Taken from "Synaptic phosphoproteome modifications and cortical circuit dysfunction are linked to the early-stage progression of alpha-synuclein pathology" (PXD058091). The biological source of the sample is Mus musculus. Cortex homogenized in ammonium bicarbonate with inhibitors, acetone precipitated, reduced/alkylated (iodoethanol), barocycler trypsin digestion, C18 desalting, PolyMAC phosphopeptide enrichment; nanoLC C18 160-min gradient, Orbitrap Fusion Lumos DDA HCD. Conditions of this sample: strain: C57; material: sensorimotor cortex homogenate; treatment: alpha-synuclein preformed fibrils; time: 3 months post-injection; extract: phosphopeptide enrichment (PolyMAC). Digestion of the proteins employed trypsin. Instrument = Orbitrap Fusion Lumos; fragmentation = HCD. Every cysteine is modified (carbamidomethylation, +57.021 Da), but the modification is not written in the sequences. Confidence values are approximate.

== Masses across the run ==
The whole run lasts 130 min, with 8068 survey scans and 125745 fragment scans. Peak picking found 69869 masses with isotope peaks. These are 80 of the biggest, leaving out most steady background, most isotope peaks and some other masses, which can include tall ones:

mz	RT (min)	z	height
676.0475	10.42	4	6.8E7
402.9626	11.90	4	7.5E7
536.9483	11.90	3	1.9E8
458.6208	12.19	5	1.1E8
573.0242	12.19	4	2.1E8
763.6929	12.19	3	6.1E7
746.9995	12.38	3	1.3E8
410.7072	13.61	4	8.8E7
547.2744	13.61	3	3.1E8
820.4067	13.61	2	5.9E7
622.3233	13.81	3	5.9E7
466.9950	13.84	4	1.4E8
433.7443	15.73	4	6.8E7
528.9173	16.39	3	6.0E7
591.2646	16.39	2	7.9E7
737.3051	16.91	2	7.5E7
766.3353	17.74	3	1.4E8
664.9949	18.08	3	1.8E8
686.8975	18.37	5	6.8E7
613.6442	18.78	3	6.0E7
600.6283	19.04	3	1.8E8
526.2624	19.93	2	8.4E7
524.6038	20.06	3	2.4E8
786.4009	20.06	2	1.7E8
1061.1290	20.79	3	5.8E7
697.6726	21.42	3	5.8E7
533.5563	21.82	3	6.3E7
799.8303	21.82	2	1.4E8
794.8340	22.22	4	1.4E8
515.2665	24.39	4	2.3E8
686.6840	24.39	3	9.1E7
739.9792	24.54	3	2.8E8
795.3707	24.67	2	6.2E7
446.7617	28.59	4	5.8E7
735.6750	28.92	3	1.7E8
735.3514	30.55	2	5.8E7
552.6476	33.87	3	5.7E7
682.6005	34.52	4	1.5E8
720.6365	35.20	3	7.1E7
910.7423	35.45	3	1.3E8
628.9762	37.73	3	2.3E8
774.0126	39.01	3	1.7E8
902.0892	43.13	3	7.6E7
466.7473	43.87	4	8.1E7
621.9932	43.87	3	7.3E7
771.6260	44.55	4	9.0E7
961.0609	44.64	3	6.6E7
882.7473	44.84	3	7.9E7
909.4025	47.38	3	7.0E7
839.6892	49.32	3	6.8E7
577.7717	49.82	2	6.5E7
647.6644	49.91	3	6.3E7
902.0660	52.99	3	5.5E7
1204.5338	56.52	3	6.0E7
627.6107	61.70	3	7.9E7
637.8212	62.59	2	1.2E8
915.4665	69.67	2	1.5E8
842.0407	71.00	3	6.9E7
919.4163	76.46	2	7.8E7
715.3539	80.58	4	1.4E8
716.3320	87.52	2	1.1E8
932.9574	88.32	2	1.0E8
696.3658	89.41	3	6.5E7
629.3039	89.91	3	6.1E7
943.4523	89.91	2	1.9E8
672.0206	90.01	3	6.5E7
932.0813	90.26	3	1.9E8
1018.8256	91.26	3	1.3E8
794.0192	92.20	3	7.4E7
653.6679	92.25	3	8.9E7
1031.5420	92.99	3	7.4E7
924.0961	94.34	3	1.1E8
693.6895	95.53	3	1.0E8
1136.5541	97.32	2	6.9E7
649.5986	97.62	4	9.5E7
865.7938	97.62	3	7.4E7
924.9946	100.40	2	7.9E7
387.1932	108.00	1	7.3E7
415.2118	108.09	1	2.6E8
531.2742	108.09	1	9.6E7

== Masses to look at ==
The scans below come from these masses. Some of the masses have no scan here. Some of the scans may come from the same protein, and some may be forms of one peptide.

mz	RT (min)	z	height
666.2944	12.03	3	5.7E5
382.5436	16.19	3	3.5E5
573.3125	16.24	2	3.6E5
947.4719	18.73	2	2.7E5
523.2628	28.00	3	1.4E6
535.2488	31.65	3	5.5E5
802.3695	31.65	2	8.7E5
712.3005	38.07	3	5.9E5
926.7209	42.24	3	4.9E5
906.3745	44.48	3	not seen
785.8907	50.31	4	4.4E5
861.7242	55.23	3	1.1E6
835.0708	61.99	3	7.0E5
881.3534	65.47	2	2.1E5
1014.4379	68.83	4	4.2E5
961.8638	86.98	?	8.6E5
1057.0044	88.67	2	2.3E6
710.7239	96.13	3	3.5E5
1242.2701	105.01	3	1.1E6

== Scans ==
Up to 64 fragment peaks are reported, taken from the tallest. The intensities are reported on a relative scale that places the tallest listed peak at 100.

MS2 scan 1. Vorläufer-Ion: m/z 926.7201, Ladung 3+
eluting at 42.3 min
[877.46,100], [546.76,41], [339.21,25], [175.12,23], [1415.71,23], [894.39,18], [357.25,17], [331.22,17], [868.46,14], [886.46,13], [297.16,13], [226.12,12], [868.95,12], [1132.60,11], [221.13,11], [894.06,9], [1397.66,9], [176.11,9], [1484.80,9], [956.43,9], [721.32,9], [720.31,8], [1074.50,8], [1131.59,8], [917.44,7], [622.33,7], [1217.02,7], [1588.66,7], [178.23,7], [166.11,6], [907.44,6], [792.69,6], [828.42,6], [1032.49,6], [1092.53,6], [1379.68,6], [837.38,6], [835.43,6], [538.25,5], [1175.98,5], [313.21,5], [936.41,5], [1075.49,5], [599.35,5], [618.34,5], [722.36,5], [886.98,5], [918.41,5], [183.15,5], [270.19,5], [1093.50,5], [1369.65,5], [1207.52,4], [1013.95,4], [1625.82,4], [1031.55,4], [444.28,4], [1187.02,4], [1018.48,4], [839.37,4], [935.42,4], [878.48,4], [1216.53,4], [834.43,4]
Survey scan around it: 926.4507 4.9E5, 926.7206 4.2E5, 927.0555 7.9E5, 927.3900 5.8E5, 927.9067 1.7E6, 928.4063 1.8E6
Putative IDs:
  FTGS[+79.9663]FDDDAEIHRDPYGEEADRR, 0.60
  FT[+79.9663]GSFDDDAEIHRDPYGEEADRR, 0.30
The doubt is over which residue is modified.
Explained peaks, assuming the first: {"y(1)": 175.12, "y(2)": 331.22, "y(2)²⁺": 166.11, "y(9)²⁺": 546.76, "y(10)": 1207.52, "y(15)²⁺": 907.44, "y(2)-H2O": 313.21, "y(9)-H2O": 1074.50, "y(9)-NH3": 1075.49, "y(16)-NH3²⁺": 956.43, "y(17)-NH3²⁺": 1013.95, "y(21)-H3PO4²⁺": 1216.53, "b(14)-H3PO4": 1588.66, "a(2)": 221.13, "precursor-H3PO4³⁺": 894.06, "precursor-H3PO4³⁺ 13C": 894.39, "y(21)-H3PO4²⁺ 13C": 1217.02}

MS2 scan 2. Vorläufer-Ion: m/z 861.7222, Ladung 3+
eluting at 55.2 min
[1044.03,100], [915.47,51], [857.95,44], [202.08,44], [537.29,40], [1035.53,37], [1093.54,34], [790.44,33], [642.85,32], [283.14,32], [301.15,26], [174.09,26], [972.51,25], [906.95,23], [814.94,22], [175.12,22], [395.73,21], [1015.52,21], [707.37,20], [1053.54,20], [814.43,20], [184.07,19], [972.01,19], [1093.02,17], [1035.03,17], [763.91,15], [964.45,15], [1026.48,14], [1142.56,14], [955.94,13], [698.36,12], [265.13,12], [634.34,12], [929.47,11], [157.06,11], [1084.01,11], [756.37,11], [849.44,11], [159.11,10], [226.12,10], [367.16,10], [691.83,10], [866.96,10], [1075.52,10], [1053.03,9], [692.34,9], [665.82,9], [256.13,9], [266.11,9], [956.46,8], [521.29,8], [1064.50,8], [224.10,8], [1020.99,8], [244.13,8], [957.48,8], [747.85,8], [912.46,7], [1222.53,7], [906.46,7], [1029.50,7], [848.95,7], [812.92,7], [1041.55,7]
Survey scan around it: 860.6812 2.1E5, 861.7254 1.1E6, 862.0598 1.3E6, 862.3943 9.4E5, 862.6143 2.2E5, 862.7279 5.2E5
Putative IDs:
  NSVGSLDSTIEGSVIS[+79.9663]S[+79.9663]PRPHQR, 0.60
  NSVGSLDSTIEGS[+79.9663]VISS[+79.9663]PRPHQR, 0.35
The doubt is over which residue is modified.
Explained peaks, assuming the first: {"y(1)": 175.12, "y(4)": 537.29, "y(6)": 790.44, "y(6)²⁺": 395.73, "y(16)²⁺": 955.94, "b(2)": 202.08, "b(3)": 301.15, "y(8)-H3PO4": 1026.48, "y(12)-H3PO4²⁺": 691.83, "y(13)-H3PO4²⁺": 756.37, "y(16)-H3PO4²⁺": 906.95, "y(17)-H3PO4²⁺": 964.45, "y(18)-H3PO4²⁺": 1020.99, "y(19)-H3PO4²⁺": 1064.50, "y(20)-H3PO4²⁺": 1093.02, "y(21)-H3PO4²⁺": 1142.56, "b(2)-H2O": 184.07, "b(3)-H2O": 283.14, "b(10)-H2O": 956.46, "a(2)": 174.09, "int SVG-H2O": 226.12, "int SVG": 244.13}

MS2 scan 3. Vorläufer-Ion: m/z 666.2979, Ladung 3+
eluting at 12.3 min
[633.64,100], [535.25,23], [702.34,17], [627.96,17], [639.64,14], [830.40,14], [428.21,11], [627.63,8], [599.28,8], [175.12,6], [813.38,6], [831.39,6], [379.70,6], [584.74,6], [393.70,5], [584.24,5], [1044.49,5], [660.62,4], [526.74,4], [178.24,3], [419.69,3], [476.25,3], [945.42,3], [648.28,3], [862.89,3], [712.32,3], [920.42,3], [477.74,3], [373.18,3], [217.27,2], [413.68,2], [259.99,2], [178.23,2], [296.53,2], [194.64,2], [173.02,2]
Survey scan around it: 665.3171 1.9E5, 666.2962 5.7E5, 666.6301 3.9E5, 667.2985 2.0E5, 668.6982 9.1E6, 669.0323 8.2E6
Putative IDs:
  RSERQES[+79.9663]VDQPEETAR, 0.98
Explained peaks: {"y(1)": 175.12, "y(4)": 476.25, "y(6)": 702.34, "y(7)": 830.40, "y(8)": 945.42, "y(9)": 1044.49, "b(3)": 373.18, "b(6)²⁺": 393.70, "b(9)²⁺": 584.24, "y(7)-NH3": 813.38, "b(7)-H3PO4²⁺": 428.21, "b(8)-H3PO4²⁺": 477.74, "b(9)-H3PO4²⁺": 535.25, "b(10)-H3PO4²⁺": 599.28, "b(12)-H3PO4²⁺": 712.32, "b(15)-H3PO4²⁺": 862.89, "precursor-H3PO4³⁺": 633.64, "precursor-NH3³⁺": 660.62, "b(9)²⁺ 13C": 584.74}

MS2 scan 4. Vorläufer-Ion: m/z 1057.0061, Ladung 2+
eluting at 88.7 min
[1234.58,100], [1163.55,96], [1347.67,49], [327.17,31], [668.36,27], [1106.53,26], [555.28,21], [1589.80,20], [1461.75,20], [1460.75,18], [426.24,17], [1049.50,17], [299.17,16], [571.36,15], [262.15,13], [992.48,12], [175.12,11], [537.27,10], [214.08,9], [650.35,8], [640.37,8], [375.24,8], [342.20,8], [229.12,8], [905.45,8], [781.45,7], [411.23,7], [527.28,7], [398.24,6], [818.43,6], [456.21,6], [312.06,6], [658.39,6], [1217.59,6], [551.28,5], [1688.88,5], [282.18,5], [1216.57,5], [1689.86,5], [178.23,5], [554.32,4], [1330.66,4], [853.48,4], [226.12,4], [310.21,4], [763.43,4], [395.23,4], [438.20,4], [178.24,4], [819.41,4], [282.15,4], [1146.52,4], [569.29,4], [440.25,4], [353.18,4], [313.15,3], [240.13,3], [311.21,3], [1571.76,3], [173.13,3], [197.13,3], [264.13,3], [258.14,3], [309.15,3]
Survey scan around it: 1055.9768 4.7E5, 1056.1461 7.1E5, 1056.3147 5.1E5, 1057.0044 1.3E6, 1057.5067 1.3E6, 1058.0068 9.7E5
Putative IDs:
  SGS[+79.9663]IVELLAGGGSSCSPVLSR, 0.80
  S[+79.9663]GSIVELLAGGGSSCSPVLSR, 0.20
The doubt is over which residue is modified.
Explained peaks, assuming the first: {"y(1)": 175.12, "y(2)": 262.15, "y(3)": 375.24, "y(5)": 571.36, "y(6)": 658.39, "y(7)": 818.43, "y(8)": 905.45, "y(9)": 992.48, "y(10)": 1049.50, "y(11)": 1106.53, "y(12)": 1163.55, "y(13)": 1234.58, "y(14)": 1347.67, "y(15)": 1460.75, "y(16)": 1589.80, "y(17)": 1688.88, "b(3)": 312.06, "y(5)-NH3": 554.32, "y(12)-NH3": 1146.52, "y(13)-H2O": 1216.57, "y(14)-NH3": 1330.66, "b(3)-H3PO4": 214.08, "b(4)-H3PO4": 327.17, "b(5)-H3PO4": 426.24, "b(6)-H3PO4": 555.28, "b(7)-H3PO4": 668.36, "b(8)-H3PO4": 781.45, "int PV": 197.13, "int VE": 229.12, "int LAGG": 299.17, "int PVL": 310.21, "int IVE": 342.20, "y(15) 13C": 1461.75}

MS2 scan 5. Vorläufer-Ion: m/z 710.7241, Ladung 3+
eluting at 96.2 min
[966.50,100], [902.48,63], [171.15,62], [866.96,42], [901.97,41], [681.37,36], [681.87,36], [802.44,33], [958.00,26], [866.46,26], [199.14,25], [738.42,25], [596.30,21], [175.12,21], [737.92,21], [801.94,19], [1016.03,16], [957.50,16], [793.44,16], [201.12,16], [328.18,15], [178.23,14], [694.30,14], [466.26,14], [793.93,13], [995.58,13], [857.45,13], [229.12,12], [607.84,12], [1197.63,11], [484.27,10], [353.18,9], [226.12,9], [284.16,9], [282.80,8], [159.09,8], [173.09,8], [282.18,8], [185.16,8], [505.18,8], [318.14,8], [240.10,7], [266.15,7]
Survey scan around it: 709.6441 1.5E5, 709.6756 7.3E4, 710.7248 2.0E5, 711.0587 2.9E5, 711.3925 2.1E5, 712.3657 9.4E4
Putative IDs:
  VVEAEQLFAEVTEVAALRR, 0.99
Explained peaks: {"y(1)": 175.12, "y(11)²⁺": 607.84, "y(12)²⁺": 681.37, "y(13)²⁺": 737.92, "y(14)²⁺": 801.94, "y(15)²⁺": 866.46, "y(16)²⁺": 901.97, "y(17)²⁺": 966.50, "y(18)²⁺": 1016.03, "b(2)": 199.14, "b(3)": 328.18, "y(11)-NH3": 1197.63, "y(14)-NH3²⁺": 793.44, "y(15)-H2O²⁺": 857.45, "y(17)-H2O²⁺": 957.50, "y(17)-NH3²⁺": 958.00, "a(2)": 171.15, "int VT": 201.12, "int VE": 229.12, "y(12)²⁺ 13C": 681.87, "y(13)²⁺ 13C": 738.42, "y(14)²⁺ 13C": 802.44, "y(15)²⁺ 13C": 866.96, "y(16)²⁺ 13C": 902.48}

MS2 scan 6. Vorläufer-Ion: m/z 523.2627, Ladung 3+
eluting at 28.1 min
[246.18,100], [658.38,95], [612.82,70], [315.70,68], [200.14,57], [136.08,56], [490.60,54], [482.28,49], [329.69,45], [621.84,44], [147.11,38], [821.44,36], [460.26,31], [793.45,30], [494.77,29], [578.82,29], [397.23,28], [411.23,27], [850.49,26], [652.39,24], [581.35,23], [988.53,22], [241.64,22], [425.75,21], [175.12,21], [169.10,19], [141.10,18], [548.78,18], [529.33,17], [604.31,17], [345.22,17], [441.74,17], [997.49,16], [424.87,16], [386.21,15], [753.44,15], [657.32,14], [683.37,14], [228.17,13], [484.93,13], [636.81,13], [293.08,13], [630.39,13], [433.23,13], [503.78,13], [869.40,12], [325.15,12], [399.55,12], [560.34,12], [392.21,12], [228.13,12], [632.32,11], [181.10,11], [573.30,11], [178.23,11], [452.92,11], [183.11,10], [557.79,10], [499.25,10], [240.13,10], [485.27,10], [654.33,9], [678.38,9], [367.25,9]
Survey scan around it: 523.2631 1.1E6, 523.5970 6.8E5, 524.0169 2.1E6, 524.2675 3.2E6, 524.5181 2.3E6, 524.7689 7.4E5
Putative IDs:
  NLKEDGIS[+79.9663]AAKDVK, 0.99
Explained peaks: {"y(1)": 147.11, "y(2)": 246.18, "y(5)": 560.34, "b(2)": 228.13, "b(4)": 485.27, "b(6)": 657.32, "y(2)-H2O": 228.17, "y(11)-H3PO4²⁺": 557.79, "y(12)-H3PO4²⁺": 621.84, "y(13)-H3PO4²⁺": 678.38, "b(12)-H3PO4²⁺": 612.82, "a(2)": 200.14, "precursor-H3PO4³⁺": 490.60}

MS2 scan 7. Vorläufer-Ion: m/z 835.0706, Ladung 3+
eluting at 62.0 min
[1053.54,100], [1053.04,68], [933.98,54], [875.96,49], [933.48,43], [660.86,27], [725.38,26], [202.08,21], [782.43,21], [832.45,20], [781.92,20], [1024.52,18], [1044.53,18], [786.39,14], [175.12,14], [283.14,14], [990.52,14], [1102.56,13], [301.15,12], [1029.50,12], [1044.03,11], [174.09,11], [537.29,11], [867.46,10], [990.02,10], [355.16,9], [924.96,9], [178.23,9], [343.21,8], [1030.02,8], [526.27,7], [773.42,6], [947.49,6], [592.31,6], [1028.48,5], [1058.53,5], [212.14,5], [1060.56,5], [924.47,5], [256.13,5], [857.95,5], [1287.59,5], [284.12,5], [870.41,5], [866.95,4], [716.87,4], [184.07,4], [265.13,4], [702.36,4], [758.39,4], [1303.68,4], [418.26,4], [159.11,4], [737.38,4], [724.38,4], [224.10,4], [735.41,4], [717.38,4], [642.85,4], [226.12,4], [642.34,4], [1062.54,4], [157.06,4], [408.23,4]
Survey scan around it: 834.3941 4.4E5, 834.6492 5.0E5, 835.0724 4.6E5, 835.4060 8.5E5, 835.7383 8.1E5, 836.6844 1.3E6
Putative IDs:
  NSVGS[+79.9663]LDSTIEGSVISSPRPHQR, 0.99
Explained peaks: {"y(1)": 175.12, "y(4)": 537.29, "y(12)²⁺": 660.86, "y(13)²⁺": 725.38, "y(14)²⁺": 781.92, "y(15)²⁺": 832.45, "y(16)²⁺": 875.96, "y(17)²⁺": 933.48, "y(18)²⁺": 990.02, "b(2)": 202.08, "b(3)": 301.15, "y(6)-NH3": 773.42, "y(9)-NH3": 1060.56, "y(12)-NH3": 1303.68, "y(13)-NH3²⁺": 716.87, "y(16)-H2O²⁺": 866.95, "y(16)-NH3²⁺": 867.46, "y(17)-H2O²⁺": 924.47, "y(17)-NH3²⁺": 924.96, "y(19)-H3PO4²⁺": 1024.52, "y(20)-H3PO4²⁺": 1053.04, "b(2)-H2O": 184.07, "b(3)-H2O": 283.14, "b(3)-NH3": 284.12, "a(2)": 174.09, "y(14)²⁺ 13C": 782.43, "y(17)²⁺ 13C": 933.98, "y(18)²⁺ 13C": 990.52, "y(20)-H3PO4²⁺ 13C": 1053.54}

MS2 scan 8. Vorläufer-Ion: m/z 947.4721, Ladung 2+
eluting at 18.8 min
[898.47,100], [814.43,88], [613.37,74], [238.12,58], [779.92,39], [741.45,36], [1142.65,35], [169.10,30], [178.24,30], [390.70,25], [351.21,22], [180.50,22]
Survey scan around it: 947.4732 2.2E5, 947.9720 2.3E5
Putative IDs:
  APS[+79.9663]LTSDSEGKKPAQAVK, 0.75
  APSLTS[+79.9663]DSEGKKPAQAVK, 0.05
  another sequence or form, 0.20
The doubt is over which residue is modified.
Explained peaks, assuming the first: {"y(6)": 613.37, "y(11)": 1142.65, "y(15)²⁺": 779.92, "b(2)": 169.10, "y(16)-H3PO4²⁺": 814.43, "b(3)-H3PO4": 238.12, "b(4)-H3PO4": 351.21, "precursor-H3PO4²⁺": 898.47}

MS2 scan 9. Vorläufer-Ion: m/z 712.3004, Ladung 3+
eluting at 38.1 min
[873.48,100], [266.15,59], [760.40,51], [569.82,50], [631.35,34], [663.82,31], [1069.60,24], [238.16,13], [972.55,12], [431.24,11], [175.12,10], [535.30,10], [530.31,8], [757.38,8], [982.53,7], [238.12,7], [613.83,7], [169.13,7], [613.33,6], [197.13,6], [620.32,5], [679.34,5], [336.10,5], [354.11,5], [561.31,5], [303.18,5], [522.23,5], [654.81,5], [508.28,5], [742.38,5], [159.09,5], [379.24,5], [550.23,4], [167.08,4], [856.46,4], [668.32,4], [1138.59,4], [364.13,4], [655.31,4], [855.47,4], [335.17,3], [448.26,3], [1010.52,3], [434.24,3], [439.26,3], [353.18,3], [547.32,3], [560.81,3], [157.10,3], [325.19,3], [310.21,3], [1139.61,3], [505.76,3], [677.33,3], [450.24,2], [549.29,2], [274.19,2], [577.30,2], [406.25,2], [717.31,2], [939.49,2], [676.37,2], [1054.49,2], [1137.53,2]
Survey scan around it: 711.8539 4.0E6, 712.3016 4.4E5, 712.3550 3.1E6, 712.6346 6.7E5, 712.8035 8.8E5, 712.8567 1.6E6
Putative IDs:
  WGQT[+79.9663]LPTTSS[+79.9663]TDEGNPKR, 0.10
  WGQT[+79.9663]LPTTS[+79.9663]STDEGNPKR, 0.10
  WGQT[+79.9663]LPTTSST[+79.9663]DEGNPKR, 0.05
  WGQT[+79.9663]LPTT[+79.9663]SSTDEGNPKR, 0.05
  another sequence or form, 0.70
The doubt is over which residue is modified.
Explained peaks, assuming the first: {"y(1)": 175.12, "Imm-W": 159.09}

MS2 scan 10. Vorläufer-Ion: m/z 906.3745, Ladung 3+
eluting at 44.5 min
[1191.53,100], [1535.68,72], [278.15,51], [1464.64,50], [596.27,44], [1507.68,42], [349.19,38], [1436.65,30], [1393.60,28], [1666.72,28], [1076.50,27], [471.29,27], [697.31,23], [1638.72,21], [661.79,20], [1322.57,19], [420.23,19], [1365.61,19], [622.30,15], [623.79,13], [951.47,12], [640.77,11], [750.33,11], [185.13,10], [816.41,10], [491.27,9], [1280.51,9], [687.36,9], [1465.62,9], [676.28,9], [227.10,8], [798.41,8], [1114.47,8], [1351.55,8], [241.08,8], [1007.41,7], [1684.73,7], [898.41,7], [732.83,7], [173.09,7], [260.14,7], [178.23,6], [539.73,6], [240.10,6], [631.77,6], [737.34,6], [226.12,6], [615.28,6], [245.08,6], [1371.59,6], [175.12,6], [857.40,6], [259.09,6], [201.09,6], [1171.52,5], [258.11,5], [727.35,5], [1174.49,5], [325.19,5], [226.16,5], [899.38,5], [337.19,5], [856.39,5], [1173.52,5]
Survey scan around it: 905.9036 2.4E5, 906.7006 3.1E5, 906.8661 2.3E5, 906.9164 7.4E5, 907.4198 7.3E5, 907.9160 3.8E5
Putative IDs:
  YQCESENLNEVASDASPESQNCSV, 0.60
  another sequence or form, 0.40
Explained peaks: {"y(9)": 1007.41, "y(12)": 1280.51, "y(13)": 1351.55, "y(6)-H2O": 676.28}

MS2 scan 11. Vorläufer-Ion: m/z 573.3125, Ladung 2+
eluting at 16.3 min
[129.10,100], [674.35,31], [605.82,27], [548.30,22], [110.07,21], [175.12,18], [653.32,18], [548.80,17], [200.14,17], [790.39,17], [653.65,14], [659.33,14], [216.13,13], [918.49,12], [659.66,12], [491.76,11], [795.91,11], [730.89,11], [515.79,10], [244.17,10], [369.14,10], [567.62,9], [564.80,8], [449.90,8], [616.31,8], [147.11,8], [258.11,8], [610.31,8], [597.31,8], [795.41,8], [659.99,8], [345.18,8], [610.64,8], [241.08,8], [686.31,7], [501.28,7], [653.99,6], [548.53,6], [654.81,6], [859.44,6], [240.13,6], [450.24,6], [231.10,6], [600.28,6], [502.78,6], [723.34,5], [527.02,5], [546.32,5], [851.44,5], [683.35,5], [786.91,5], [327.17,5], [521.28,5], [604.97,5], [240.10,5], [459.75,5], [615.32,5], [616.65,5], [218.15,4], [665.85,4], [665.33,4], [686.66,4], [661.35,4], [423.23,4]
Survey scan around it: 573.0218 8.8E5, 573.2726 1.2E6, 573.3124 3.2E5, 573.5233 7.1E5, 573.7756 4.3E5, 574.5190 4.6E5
Putative IDs:
  NLKEDGISAAK, 0.90
Explained peaks: {"y(1)": 147.11, "y(2)": 218.15, "y(6)": 546.32, "y(7)": 661.35, "y(8)": 790.39, "y(9)": 918.49, "y(9)²⁺": 459.75, "y(1)-H2O": 129.10, "a(2)": 200.14, "precursor-NH3²⁺": 564.80}

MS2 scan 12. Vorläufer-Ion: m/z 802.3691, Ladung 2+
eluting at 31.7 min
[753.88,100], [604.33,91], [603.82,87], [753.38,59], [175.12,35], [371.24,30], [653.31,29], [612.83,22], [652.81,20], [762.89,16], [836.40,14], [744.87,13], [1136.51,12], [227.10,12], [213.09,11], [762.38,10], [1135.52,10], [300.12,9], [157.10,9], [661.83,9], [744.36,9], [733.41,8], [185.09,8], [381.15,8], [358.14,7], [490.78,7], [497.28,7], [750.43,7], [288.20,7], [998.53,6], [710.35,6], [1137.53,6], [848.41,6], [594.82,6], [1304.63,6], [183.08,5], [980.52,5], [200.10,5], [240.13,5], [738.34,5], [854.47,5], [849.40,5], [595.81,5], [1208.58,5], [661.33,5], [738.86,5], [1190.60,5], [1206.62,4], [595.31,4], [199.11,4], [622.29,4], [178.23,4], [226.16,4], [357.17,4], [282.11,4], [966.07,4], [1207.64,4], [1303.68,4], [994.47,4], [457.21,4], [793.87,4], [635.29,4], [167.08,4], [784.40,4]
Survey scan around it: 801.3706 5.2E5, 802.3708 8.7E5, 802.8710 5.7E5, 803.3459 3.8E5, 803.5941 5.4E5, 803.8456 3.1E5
Putative IDs:
  SPDPEMVPRGS[+79.9663]PVR, 0.99
Explained peaks: {"y(1)": 175.12, "y(3)": 371.24, "y(7)": 848.41, "y(11)": 1304.63, "y(11)²⁺": 652.81, "b(2)": 185.09, "b(3)": 300.12, "y(5)-H3PO4": 497.28, "y(7)-H3PO4": 750.43, "y(9)-H3PO4²⁺": 490.78, "y(11)-H3PO4": 1206.62, "y(11)-H3PO4²⁺": 603.82, "y(12)-H3PO4²⁺": 661.33, "b(2)-H2O": 167.08, "b(3)-H2O": 282.11, "b(11)-H3PO4": 1135.52, "a(2)": 157.10, "precursor-H3PO4²⁺": 753.38, "precursor-NH3²⁺": 793.87, "int PEM": 358.14, "int PEMV": 457.21, "y(11)-H3PO4²⁺ 13C": 604.33, "y(11)²⁺ 13C": 653.31, "precursor-H3PO4²⁺ 13C": 753.88}

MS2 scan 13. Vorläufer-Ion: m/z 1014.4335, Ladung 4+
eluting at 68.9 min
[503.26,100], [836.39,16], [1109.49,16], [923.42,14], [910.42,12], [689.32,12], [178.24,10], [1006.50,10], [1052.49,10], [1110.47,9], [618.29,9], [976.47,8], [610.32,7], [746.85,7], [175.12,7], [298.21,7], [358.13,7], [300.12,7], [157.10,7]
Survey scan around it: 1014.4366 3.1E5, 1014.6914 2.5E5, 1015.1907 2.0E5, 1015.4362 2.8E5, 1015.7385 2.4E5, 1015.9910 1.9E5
Putative IDs:
  SPDPEMVPRGS[+79.9663]PVRHS[+79.9663]PPELSQEEFGESFADPGSSR, 0.35
  SPDPEMVPRGS[+79.9663]PVRHSPPELS[+79.9663]QEEFGESFADPGSSR, 0.05
  S[+79.9663]PDPEMVPRGSPVRHS[+79.9663]PPELSQEEFGESFADPGSSR, 0.05
  SPDPEMVPRGSPVRHS[+79.9663]PPELS[+79.9663]QEEFGESFADPGSSR, 0.05
  another sequence or form, 0.50
The doubt is over which residue is modified.
Explained peaks, assuming the first: {"y(1)": 175.12, "y(5)": 503.26, "y(6)": 618.29, "y(7)": 689.32, "y(8)": 836.39, "y(9)": 923.42, "y(11)": 1109.49, "b(3)": 300.12, "a(2)": 157.10}

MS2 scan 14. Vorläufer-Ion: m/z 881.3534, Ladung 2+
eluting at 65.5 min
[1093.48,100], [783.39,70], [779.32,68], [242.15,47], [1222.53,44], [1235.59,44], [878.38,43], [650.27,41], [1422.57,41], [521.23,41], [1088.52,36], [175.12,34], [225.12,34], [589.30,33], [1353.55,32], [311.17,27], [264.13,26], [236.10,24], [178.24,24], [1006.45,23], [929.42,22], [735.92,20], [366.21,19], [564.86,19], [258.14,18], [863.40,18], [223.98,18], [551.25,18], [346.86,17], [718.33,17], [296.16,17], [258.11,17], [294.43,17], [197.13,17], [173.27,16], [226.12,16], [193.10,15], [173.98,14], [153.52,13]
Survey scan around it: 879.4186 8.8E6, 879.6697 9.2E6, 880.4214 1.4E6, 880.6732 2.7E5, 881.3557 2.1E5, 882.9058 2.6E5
Putative IDs:
  LQS[+79.9663]MESQVEEWCR, 0.99
Explained peaks: {"y(1)": 175.12, "y(3)": 521.23, "y(4)": 650.27, "y(5)": 779.32, "y(6)": 878.38, "y(7)": 1006.45, "y(8)": 1093.48, "y(9)": 1222.53, "y(10)": 1353.55, "b(2)": 242.15, "y(11)-H3PO4": 1422.57, "b(2)-NH3": 225.12, "b(3)-H3PO4": 311.17}

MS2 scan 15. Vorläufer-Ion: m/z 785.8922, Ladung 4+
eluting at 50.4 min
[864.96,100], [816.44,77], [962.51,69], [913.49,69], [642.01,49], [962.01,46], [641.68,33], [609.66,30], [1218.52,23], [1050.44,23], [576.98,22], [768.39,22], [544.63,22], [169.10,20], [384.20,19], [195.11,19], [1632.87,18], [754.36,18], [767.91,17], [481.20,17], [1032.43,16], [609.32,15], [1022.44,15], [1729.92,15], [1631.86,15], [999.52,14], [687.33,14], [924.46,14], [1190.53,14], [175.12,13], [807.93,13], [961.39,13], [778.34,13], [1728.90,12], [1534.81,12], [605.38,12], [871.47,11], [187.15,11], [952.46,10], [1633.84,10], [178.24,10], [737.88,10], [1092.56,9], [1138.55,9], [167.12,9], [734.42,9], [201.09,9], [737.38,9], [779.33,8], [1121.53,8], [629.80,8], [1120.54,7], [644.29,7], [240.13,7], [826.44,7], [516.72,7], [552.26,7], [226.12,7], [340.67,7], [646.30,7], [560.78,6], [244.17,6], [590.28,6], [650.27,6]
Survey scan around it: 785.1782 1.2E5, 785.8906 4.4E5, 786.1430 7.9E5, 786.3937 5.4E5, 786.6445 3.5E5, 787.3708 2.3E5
Putative IDs:
  S[+79.9663]RSAPAQGGSAPAPPPPPTHTVQHEGFLLR, 0.75
  SRS[+79.9663]APAQGGSAPAPPPPPTHTVQHEGFLLR, 0.20
The doubt is over which residue is modified.
Explained peaks, assuming the first: {"y(1)": 175.12, "y(5)": 605.38, "y(6)": 734.42, "y(7)": 871.47, "y(13)": 1534.81, "y(13)²⁺": 767.91, "y(14)": 1631.86, "y(14)²⁺": 816.44, "y(14)³⁺": 544.63, "y(15)": 1728.90, "y(15)²⁺": 864.96, "y(15)³⁺": 576.98, "y(16)²⁺": 913.49, "y(16)³⁺": 609.32, "y(17)²⁺": 962.01, "y(17)³⁺": 641.68, "b(6)": 650.27, "b(11)": 1050.44, "b(13)": 1218.52, "b(4)-H3PO4": 384.20, "b(7)-H3PO4²⁺": 340.67, "b(10)-H2O": 961.39, "b(10)-H2O²⁺": 481.20, "b(11)-H3PO4": 952.46, "b(11)-H2O": 1032.43, "b(11)-H2O²⁺": 516.72, "b(13)-H3PO4": 1120.54, "b(13)-H3PO4²⁺": 560.78, "a(11)": 1022.44, "a(13)": 1190.53, "int PP-CO": 167.12, "int AP": 169.10, "int PP": 195.11, "int APA": 240.13, "y(16)³⁺ 13C": 609.66, "y(17)³⁺ 13C": 642.01, "y(17)²⁺ 13C": 962.51, "b(13)-H3PO4 13C": 1121.53, "y(14) 13C": 1632.87}

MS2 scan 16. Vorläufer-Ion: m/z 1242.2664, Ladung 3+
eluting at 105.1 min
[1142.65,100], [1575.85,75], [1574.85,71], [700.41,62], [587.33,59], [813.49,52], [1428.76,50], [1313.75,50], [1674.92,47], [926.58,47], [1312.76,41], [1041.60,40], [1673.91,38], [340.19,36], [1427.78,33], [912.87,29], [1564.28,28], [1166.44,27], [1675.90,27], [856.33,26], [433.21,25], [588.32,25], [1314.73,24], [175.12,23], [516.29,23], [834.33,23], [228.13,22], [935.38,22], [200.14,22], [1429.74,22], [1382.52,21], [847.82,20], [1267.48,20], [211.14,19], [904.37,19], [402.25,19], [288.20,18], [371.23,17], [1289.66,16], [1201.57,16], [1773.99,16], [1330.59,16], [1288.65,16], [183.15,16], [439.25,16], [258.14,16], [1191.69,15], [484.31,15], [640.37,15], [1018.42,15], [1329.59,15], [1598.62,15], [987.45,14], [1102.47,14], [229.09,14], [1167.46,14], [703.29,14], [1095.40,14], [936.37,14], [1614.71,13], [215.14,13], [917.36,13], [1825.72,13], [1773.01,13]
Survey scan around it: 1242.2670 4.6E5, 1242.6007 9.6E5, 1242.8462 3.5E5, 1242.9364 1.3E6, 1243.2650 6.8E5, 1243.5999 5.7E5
Putative IDs:
  EIYCHMTCATDTNNIQVVFDAVTDIIIANNLR, 0.99
Explained peaks: {"y(1)": 175.12, "y(2)": 288.20, "y(3)": 402.25, "y(4)": 516.29, "y(5)": 587.33, "y(6)": 700.41, "y(7)": 813.49, "y(8)": 926.58, "y(9)": 1041.60, "y(10)": 1142.65, "y(12)": 1312.76, "y(13)": 1427.78, "y(14)": 1574.85, "y(15)": 1673.91, "y(16)": 1773.01, "b(5)": 703.29, "b(6)": 834.33, "b(7)": 935.38, "b(8)": 1095.40, "b(9)": 1166.44, "b(10)": 1267.48, "b(11)": 1382.52, "b(14)²⁺": 856.33, "b(15)²⁺": 912.87, "b(7)-H2O": 917.36, "b(14)-NH3²⁺": 847.82, "b(15)-NH3²⁺": 904.37, "a(2)": 215.14, "int NI-CO": 200.14, "int NI": 228.13, "int NN": 229.09, "int VFDA": 433.21, "y(12) 13C": 1313.75, "y(14) 13C": 1575.85, "y(15) 13C": 1674.92}

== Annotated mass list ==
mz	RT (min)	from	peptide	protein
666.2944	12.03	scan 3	RSERQES[+79.9663]VDQPEETAR	Sptbn4
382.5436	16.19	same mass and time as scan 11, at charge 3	NLKEDGISAAK	Gnao1
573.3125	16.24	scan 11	NLKEDGISAAK	Gnao1
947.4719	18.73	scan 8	APS[+79.9663]LTSDSEGKKPAQAVK (site uncertain)	Sec16a
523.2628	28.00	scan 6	NLKEDGIS[+79.9663]AAKDVK	Gnao1
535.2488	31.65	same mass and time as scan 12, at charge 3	SPDPEMVPRGS[+79.9663]PVR	Sec16a
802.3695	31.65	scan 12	SPDPEMVPRGS[+79.9663]PVR	Sec16a
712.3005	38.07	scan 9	WGQT[+79.9663]LPTTSS[+79.9663]TDEGNPKR (only a guess)	Sptbn4, if the peptide is right
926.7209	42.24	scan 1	FTGS[+79.9663]FDDDAEIHRDPYGEEADRR (site uncertain)	Sec16a
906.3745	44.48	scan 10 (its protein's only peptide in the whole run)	YQCESENLNEVASDASPESQNCSV (uncertain)	Gcc2, if the peptide is right (rests on one peptide)
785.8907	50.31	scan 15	S[+79.9663]RSAPAQGGSAPAPPPPPTHTVQHEGFLLR (site uncertain)	Sptbn4
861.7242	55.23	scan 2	NSVGSLDSTIEGSVIS[+79.9663]S[+79.9663]PRPHQR (site uncertain)	Iqsec2
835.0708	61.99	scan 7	NSVGS[+79.9663]LDSTIEGSVISSPRPHQR	Iqsec2
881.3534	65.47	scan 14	LQS[+79.9663]MESQVEEWCR	Sptbn4
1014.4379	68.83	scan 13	SPDPEMVPRGS[+79.9663]PVRHS[+79.9663]PPELSQEEFGESFADPGSSR (only a guess)	Sec16a, if the peptide is right
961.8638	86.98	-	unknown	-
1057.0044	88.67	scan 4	SGS[+79.9663]IVELLAGGGSSCSPVLSR (site uncertain)	Htt
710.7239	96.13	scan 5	VVEAEQLFAEVTEVAALRR	Sptbn4
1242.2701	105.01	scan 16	EIYCHMTCATDTNNIQVVFDAVTDIIIANNLR	Gnao1

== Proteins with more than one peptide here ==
- Scans 1, 8 and 12: 3 peptides of Protein transport protein Sec16A (Sec16a, E9QAT4). These scans cover residues 1339-1361, 2043-2056 and 2099-2116 of its 2357 residues. Scan 13 may belong here too.
- Scans 3, 5, 14 and 15: 4 peptides of Spectrin beta chain (Sptbn4, Q8VIE5). These scans cover residues 852-870, 1448-1460, 2244-2259 and 2395-2424 of its 2561 residues. Scan 9 may belong here too.
- Scans 6, 11 and 16: 3 peptides of Guanine nucleotide-binding protein G(o) subunit alpha (Gnao1, P18872). These scans cover residues 22-35 and 318-349 of its 354 residues.